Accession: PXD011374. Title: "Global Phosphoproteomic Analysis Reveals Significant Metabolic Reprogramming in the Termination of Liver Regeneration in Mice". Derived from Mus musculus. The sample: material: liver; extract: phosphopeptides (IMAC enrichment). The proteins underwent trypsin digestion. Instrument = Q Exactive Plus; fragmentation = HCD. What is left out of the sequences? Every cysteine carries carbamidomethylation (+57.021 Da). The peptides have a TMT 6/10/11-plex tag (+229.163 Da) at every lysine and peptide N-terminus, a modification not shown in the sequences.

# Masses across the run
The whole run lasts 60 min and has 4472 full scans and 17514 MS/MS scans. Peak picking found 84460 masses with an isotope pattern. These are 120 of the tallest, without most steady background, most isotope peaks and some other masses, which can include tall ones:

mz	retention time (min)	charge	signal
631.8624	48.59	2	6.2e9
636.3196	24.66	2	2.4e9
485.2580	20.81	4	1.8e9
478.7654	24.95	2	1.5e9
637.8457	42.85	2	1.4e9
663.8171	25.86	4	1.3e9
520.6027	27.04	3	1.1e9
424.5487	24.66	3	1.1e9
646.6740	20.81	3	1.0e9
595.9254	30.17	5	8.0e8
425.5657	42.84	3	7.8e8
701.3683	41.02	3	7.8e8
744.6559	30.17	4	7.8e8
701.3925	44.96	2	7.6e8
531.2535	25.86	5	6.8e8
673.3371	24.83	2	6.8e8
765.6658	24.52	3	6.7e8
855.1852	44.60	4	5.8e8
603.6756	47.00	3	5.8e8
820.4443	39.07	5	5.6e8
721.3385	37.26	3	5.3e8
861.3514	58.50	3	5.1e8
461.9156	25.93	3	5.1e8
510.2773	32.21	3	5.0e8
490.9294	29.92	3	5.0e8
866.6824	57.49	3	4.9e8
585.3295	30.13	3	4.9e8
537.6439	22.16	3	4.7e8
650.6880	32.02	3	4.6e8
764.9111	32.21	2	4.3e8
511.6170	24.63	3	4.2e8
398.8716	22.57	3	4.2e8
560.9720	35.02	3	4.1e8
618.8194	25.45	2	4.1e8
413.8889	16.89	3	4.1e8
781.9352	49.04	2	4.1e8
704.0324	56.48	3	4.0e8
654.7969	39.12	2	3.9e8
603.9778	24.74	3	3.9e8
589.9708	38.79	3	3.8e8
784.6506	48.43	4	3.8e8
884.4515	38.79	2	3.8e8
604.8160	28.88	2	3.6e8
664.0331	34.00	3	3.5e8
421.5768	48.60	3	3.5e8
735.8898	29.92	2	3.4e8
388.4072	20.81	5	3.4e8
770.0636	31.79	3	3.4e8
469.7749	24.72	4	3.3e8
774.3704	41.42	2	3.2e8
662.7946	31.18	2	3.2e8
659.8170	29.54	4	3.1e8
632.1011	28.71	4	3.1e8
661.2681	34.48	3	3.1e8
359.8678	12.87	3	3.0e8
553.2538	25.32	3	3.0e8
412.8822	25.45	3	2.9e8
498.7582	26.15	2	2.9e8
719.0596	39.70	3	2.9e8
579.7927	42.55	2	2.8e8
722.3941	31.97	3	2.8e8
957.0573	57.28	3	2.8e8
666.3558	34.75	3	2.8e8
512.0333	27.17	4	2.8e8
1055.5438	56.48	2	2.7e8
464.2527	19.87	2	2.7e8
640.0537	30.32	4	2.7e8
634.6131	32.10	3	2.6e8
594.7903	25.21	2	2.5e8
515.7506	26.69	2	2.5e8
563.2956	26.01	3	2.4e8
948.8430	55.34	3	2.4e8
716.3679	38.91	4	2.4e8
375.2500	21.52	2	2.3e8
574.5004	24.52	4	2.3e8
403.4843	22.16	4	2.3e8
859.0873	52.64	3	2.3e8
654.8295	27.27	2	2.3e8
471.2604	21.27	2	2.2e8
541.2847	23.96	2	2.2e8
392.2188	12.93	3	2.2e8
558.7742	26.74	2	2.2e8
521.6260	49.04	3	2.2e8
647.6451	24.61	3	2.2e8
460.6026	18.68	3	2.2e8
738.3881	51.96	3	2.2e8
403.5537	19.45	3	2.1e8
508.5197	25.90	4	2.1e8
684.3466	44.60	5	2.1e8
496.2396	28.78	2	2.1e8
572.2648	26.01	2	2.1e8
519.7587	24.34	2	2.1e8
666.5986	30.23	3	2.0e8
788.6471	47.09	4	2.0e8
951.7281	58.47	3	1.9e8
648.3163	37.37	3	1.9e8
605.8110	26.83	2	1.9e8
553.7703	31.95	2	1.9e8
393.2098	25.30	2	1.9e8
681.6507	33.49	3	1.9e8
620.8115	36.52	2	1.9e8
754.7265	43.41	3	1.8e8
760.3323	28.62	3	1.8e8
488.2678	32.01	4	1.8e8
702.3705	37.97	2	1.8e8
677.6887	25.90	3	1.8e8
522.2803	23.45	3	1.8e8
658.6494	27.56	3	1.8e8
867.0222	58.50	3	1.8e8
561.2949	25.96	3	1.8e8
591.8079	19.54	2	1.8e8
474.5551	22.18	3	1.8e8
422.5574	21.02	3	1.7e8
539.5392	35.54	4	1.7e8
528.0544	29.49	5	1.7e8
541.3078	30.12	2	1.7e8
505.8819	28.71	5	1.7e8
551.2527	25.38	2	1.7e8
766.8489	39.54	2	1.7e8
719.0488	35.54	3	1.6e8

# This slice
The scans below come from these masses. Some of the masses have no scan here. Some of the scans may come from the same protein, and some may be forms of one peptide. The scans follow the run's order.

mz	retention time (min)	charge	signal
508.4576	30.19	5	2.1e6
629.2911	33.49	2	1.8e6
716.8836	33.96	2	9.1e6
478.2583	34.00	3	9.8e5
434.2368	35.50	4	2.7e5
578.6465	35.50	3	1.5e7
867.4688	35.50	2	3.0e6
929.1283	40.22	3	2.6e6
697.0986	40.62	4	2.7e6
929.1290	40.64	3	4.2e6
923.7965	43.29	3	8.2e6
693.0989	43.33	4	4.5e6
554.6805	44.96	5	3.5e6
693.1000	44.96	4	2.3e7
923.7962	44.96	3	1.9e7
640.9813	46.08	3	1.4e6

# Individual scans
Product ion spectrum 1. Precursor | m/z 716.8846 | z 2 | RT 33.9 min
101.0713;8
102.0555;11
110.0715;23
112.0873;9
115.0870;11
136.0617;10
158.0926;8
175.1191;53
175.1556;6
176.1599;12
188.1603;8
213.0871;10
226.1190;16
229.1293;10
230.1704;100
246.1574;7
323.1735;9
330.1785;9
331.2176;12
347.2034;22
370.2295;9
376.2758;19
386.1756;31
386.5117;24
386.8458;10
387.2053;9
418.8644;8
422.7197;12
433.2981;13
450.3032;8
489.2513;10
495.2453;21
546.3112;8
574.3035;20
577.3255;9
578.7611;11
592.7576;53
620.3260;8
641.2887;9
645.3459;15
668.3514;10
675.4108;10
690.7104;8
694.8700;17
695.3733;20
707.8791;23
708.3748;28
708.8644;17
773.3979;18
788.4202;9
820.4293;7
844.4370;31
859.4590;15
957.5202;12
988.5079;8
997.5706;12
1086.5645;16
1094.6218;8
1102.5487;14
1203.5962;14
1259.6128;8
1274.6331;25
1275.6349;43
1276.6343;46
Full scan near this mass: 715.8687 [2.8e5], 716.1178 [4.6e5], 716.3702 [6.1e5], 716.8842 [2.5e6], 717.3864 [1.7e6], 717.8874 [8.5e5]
Fragment matches:
101.07	immonium Q
102.06	immonium E
112.09	immonium R-NH3
158.09	y1-NH3
175.12	y1
229.13	y2-NH3
230.17	whole tag
246.16	y2
330.18	y3-NH3
331.22	b1
347.20	y3
546.31	a3
574.30	b3
645.35	b4
707.88	precursor-H2O++
708.37	precursor-NH3++
773.40	b5
788.42	y7
844.44	b6
859.46	y8
957.52	b7
988.51	y9
1086.56	b8
1102.55	y10
Peptide: TNEAQAIETAR - very strong

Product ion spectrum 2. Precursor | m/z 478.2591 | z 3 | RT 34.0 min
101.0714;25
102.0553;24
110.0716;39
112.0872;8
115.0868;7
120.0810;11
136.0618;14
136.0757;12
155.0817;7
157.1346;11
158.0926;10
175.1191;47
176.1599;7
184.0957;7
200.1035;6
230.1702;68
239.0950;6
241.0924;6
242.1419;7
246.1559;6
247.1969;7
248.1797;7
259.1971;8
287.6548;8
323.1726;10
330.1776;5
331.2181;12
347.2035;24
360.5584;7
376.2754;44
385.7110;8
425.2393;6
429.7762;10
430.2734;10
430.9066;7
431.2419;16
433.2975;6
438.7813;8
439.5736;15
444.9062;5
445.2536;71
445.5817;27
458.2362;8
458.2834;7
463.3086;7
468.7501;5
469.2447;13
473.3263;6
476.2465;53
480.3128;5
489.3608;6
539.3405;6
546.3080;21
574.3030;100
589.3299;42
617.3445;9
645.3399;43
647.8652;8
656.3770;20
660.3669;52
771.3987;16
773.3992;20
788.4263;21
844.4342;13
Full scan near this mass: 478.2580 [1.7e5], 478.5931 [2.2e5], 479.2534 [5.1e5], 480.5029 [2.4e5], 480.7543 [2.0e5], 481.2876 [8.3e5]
Same neutral mass as scan 1, in a different charge state and at about the same time. Recurring here: that scan's b3, b4, b5, b6, y1, y2, y3 and y7.
Fragment matches:
101.07	immonium Q
102.06	immonium E
112.09	immonium R-NH3
158.09	y1-NH3
175.12	y1
200.10	int(AQ)
230.17	whole tag
246.16	y2
330.18	y3-NH3
331.22	b1
347.20	y3
385.71	y7-H2O++
458.24	y4-H2O
476.25	y4
546.31	a3
574.30	b3
589.33	y5
617.34	a4
645.34	b4
660.37	y6
771.40	y7-NH3
773.40	b5
788.43	y7
844.43	b6
Peptide: TNEAQAIETAR - very strong

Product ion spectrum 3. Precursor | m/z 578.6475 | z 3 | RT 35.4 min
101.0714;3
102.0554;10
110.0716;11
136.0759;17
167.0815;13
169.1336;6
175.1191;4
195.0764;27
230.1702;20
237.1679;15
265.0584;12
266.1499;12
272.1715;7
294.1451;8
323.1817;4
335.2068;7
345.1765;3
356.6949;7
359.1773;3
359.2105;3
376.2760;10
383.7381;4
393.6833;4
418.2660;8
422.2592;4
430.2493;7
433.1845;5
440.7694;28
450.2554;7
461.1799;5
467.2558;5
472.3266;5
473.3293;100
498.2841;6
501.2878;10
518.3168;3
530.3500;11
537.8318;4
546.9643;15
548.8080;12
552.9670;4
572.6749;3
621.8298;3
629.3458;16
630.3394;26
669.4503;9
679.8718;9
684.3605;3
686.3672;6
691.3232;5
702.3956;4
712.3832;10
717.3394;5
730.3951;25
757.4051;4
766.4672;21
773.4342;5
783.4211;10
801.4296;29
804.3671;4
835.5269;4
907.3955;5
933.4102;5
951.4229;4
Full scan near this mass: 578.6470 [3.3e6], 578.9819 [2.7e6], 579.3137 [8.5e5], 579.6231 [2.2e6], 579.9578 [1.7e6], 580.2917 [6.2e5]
Fragment matches:
101.07	immonium Q
102.06	immonium E
230.17	whole tag
237.17	y2++
359.21	b1
376.28	y1
418.27	y6-H3PO4++
430.25	b2
461.18	int(PS[Phospho]PV)
467.26	y6++
473.33	y2
501.29	b3
629.35	b4
669.45	y4
702.40	a5
712.38	b5-H2O
730.40	b5
773.43	a6
783.42	b6-H2O
801.43	b6
835.53	y6-H3PO4
Peptide: EAAQTAPS[Phospho]PVPK - very strong

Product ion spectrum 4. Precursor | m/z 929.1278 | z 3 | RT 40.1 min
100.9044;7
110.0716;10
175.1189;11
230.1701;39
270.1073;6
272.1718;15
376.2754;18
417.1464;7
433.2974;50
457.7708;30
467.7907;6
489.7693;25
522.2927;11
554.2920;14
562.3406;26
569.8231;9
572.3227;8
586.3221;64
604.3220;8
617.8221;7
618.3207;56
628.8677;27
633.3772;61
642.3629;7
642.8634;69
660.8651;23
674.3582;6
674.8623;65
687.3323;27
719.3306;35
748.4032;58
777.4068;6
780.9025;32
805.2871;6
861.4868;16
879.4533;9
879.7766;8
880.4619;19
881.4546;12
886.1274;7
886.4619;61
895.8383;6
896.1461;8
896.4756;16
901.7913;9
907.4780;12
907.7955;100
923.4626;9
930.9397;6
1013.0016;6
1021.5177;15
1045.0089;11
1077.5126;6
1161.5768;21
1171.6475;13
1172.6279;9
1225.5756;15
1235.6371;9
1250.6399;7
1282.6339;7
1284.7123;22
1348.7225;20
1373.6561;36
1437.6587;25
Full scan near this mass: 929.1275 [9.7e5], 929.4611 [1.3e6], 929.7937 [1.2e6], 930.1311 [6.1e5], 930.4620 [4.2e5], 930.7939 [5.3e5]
Fragment matches:
230.17	whole tag
270.11	int(PDG)
376.28	y1
417.15	int(PDGM[Oxidation])
433.30	y2
489.77	b4++
554.29	b5++
562.34	y3
618.32	b6++
633.38	y4
674.86	b7++
687.33	y11-CH4SO++
719.33	y11++
748.40	y5
780.90	b9++
861.49	y6
907.80	precursor-CH4SO+++
1021.52	y7
1161.58	y9-CH4SO
1225.58	y9
1235.64	b6
1284.71	b7-CH4SO
1348.72	b7
1373.66	y11-CH4SO
1437.66	y11
Peptide: M[Oxidation]EKDEQIPDGM[Oxidation]CIDAEGK - very strong

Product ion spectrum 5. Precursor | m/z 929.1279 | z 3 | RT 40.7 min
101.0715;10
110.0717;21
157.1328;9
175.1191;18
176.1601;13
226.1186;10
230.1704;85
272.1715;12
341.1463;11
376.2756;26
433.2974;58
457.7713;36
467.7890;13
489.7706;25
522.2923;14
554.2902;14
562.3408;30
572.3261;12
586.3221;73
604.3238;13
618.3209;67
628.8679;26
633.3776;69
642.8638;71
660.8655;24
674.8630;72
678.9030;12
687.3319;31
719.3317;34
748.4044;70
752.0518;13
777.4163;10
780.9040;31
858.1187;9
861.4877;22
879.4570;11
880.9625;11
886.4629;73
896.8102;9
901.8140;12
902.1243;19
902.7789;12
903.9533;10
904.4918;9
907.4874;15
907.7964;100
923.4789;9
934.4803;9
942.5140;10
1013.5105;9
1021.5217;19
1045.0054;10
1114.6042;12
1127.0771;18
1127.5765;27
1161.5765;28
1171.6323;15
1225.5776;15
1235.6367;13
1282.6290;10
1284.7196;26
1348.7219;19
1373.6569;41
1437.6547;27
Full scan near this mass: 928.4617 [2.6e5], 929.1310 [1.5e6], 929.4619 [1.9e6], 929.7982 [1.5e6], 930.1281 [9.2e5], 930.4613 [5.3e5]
The same precursor as scan 4. The peaks in common include scan 4's y3, y4, y5, y6, y7, y9, y11 and y11++.
Fragment matches:
101.07	immonium Q
230.17	whole tag
376.28	y1
433.30	y2
489.77	b4++
554.29	b5++
562.34	y3
618.32	b6++
633.38	y4
674.86	b7++
687.33	y11-CH4SO++
719.33	y11++
748.40	y5
780.90	b9++
861.49	y6
907.80	precursor-CH4SO+++
1021.52	y7
1161.58	y9-CH4SO
1171.63	b6-CH4SO
1225.58	y9
1235.64	b6
1284.72	b7-CH4SO
1348.72	b7
1373.66	y11-CH4SO
1437.65	y11
Peptide: M[Oxidation]EKDEQIPDGM[Oxidation]CIDAEGK - very strong

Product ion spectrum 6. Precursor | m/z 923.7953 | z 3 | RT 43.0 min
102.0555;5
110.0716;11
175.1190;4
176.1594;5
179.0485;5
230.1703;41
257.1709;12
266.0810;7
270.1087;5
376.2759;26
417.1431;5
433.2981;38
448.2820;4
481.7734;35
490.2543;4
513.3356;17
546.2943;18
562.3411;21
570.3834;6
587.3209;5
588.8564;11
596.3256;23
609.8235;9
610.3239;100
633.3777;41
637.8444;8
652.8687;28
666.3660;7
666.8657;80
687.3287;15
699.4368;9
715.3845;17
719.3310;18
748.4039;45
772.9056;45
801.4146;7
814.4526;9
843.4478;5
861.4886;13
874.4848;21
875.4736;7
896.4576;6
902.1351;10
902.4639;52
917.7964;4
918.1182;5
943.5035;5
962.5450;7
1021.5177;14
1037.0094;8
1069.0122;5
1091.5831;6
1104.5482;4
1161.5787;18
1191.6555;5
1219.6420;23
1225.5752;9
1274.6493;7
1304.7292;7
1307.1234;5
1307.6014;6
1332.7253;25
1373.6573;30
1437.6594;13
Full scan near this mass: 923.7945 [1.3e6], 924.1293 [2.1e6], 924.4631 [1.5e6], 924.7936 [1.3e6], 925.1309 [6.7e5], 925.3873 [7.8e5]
Against scan 4, this peptide measures about 16.00 Da lighter. Recurring here: that scan's y3, y4, y5, y6, y7, y9, y11 and y11++. Shifted by that mass, divided by the ion's charge: that scan's b4++ to 481.77, b5++ to 546.29, b6 to 1219.64, b6++ to 610.32, b7 to 1332.73.
Fragment matches:
102.06	immonium E
230.17	whole tag
270.11	int(PDG)
376.28	y1
417.14	int(PDGM[Oxidation])
433.30	y2
481.77	b4++
490.25	b2
546.29	b5++
562.34	y3
610.32	b6++
633.38	y4
666.87	b7++
687.33	y11-CH4SO++
719.33	y11++
748.40	y5
772.91	b9++
801.41	b10++
861.49	y6
902.46	precursor-CH4SO+++
917.80	precursor-H2O+++
918.12	precursor-NH3+++
962.55	b4
1021.52	y7
1069.01	b14++
1091.58	b5
1161.58	y9-CH4SO
1219.64	b6
1225.58	y9
1304.73	a7
1332.73	b7
1373.66	y11-CH4SO
1437.66	y11
Peptide: MEKDEQIPDGM[Oxidation]CIDAEGK - very strong

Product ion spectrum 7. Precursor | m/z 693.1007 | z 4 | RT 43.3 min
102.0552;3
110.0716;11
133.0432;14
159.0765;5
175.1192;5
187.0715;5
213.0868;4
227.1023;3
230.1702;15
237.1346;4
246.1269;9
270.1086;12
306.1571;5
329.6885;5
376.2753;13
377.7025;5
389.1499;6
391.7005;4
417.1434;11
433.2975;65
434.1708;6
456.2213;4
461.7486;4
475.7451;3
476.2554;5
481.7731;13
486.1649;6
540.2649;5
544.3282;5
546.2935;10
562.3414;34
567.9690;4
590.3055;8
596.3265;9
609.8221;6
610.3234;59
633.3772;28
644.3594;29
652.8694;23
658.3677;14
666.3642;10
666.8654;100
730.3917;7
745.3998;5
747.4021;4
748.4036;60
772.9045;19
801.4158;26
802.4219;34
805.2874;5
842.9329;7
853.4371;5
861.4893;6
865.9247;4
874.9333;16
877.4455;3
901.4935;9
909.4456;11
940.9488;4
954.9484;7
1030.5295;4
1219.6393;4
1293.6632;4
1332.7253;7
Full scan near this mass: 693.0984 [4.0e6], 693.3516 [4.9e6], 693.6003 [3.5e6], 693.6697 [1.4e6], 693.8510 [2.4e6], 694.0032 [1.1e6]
Same neutral mass as scan 6, in a different charge state and at about the same time. Shared peaks include that scan's b9++, b10++, y1, y2, y3, y4, y5 and y6.
Fragment matches:
102.06	immonium E
133.04	immonium C(cam)
159.08	int(DA-CO)
187.07	int(DA)
213.09	int(PD)
230.17	whole tag
270.11	int(PDG)
376.28	y1
389.15	int(CID)
417.14	int(PDGM[Oxidation])
433.30	y2
481.77	b4++
544.33	y3-H2O
546.29	b5++
562.34	y3
610.32	b6++
633.38	y4
666.87	b7++
730.39	y5-H2O
748.40	y5
772.90	b9++
801.42	b10++
861.49	y6
865.92	b11-H2O++
874.93	b11++
954.95	b12++
1219.64	b6
1332.73	b7
Peptide: MEKDEQIPDGM[Oxidation]CIDAEGK - very strong

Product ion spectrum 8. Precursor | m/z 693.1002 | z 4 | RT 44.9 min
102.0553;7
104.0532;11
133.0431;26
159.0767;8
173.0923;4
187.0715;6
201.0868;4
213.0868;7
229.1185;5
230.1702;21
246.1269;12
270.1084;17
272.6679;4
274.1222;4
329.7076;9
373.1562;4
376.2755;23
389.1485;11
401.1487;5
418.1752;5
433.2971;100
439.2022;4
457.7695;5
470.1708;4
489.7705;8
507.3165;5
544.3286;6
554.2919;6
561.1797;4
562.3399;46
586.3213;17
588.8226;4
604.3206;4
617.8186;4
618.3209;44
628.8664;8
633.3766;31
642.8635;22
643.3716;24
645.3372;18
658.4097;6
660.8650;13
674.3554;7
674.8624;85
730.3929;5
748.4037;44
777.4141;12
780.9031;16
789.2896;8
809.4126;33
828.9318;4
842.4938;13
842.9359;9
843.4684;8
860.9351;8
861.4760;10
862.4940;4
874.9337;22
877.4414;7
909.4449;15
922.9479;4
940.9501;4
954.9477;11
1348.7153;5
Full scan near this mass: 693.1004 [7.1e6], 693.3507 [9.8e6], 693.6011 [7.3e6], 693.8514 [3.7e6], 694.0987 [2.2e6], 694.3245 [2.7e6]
Same precursor as scan 7, but 2 min later. A modification may sit on another residue here, which would move the fragments between the two sites. The peaks in common include scan 7's b11++, b12++, y1, y2, y3, y4 and y5.
Fragment matches:
102.06	immonium E
104.05	immonium M
133.04	immonium C(cam)
159.08	int(DA-CO)
173.09	int(AE-CO)
187.07	int(DA)
201.09	int(AE)
213.09	int(PD)
229.12	int(ID)
230.17	whole tag
246.13	int(CI-CO)
270.11	int(PDG)
272.67	y3-H2O++
274.12	int(CI)
376.28	y1
389.15	int(CID)
401.15	int(PDGM)
433.30	y2
489.77	b4++
544.33	y3-H2O
554.29	b5++
561.18	int(PDGMC)
562.34	y3
618.32	b6++
633.38	y4
674.86	b7++
730.39	y5-H2O
748.40	y5
780.90	b9++
809.41	b10++
874.93	b11++
954.95	b12++
1348.72	b7
Peptide: M[Oxidation]EKDEQIPDGMCIDAEGK - very strong

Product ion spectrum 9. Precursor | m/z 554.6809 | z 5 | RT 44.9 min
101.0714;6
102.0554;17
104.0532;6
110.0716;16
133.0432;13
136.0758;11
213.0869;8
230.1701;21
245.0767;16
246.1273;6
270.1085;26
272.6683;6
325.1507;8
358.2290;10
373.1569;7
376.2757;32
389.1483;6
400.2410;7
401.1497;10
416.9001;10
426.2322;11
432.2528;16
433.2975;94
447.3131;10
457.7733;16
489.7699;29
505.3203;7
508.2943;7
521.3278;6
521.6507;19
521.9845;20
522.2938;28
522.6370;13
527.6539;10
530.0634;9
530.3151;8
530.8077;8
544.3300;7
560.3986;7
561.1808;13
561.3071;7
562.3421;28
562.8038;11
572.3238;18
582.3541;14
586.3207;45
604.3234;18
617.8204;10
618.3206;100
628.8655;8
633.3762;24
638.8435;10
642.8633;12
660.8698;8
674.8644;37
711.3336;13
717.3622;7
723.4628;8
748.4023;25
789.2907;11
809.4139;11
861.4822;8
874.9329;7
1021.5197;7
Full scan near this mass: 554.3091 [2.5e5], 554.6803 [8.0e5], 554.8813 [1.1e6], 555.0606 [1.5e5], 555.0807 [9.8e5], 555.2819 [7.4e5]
Same neutral mass as scan 8, at another charge and at about the same time. Recurring here: scan 8's b7++, b10++, b11++, y1, y2, y3, y4 and y5.
Fragment matches:
101.07	immonium Q
102.06	immonium E
104.05	immonium M
133.04	immonium C(cam)
213.09	int(PD)
230.17	whole tag
245.08	int(DE)
270.11	int(PDG)
272.67	y3-H2O++
376.28	y1
389.15	int(CID)
401.15	int(PDGM)
432.25	b3++
433.30	y2
489.77	b4++
544.33	y3-H2O
561.18	int(PDGMC)
562.34	y3
618.32	b6++
633.38	y4
674.86	b7++
711.33	y11++
748.40	y5
809.41	b10++
861.48	y6
874.93	b11++
1021.52	y7
Peptide: M[Oxidation]EKDEQIPDGMCIDAEGK - very strong

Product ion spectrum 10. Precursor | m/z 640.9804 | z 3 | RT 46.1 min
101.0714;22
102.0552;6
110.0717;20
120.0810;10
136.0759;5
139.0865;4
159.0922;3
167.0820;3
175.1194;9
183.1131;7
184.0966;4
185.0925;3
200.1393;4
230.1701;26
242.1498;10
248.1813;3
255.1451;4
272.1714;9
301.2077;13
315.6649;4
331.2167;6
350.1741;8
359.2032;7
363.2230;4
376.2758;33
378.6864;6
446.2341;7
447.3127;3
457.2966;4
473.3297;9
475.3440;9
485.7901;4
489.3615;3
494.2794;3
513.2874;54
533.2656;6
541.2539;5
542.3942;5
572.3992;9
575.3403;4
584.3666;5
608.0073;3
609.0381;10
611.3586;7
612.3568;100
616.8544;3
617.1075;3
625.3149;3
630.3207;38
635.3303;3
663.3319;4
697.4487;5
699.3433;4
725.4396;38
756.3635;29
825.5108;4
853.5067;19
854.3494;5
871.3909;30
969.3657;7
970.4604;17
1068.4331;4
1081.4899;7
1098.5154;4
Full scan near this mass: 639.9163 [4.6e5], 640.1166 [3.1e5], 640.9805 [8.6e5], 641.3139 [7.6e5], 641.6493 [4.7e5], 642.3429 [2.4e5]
Fragment matches:
101.07	immonium Q
167.08	int(PS-H2O)
175.12	y1
185.09	int(PS)
230.17	whole tag
242.15	int(LQ)
255.15	y2-NH3
272.17	y2
301.21	b1
315.66	y6++
350.17	y7-H3PO4++
359.20	y3
378.69	y8-H3PO4++
446.23	y4
513.29	b3
533.27	y5
612.36	b4
630.32	y6
697.45	a5
699.34	y7-H3PO4
725.44	b5
756.36	y8-H3PO4
853.51	b6
854.35	y8
871.39	y9-H3PO4
969.37	y9
970.46	y10-H3PO4
1068.43	y10
1098.52	y11-H3PO4
Peptide: APDVLQVDGS[Phospho]PSSSPR - very strong

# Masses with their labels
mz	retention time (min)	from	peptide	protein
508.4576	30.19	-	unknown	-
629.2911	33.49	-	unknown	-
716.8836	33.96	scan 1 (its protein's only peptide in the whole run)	TNEAQAIETAR	Ube2n (rests on one peptide)
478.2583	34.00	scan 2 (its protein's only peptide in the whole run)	TNEAQAIETAR	Ube2n (rests on one peptide)
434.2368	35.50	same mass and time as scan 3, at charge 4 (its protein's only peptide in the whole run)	EAAQTAPS[Phospho]PVPK	Ccnd3 (rests on one peptide)
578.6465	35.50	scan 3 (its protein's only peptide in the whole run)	EAAQTAPS[Phospho]PVPK	Ccnd3 (rests on one peptide)
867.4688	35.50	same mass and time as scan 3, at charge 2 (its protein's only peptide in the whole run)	EAAQTAPS[Phospho]PVPK	Ccnd3 (rests on one peptide)
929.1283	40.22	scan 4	M[Oxidation]EKDEQIPDGM[Oxidation]CIDAEGK	Rgn
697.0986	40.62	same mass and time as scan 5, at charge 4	M[Oxidation]EKDEQIPDGM[Oxidation]CIDAEGK	Rgn
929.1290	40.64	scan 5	M[Oxidation]EKDEQIPDGM[Oxidation]CIDAEGK	Rgn
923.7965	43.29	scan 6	MEKDEQIPDGM[Oxidation]CIDAEGK	Rgn
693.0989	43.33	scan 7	MEKDEQIPDGM[Oxidation]CIDAEGK	Rgn
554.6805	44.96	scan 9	M[Oxidation]EKDEQIPDGMCIDAEGK	Rgn
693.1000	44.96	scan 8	M[Oxidation]EKDEQIPDGMCIDAEGK	Rgn
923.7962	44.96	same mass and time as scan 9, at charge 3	M[Oxidation]EKDEQIPDGMCIDAEGK	Rgn
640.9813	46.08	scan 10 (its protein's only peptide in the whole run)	APDVLQVDGS[Phospho]PSSSPR	Cux1 (rests on one peptide)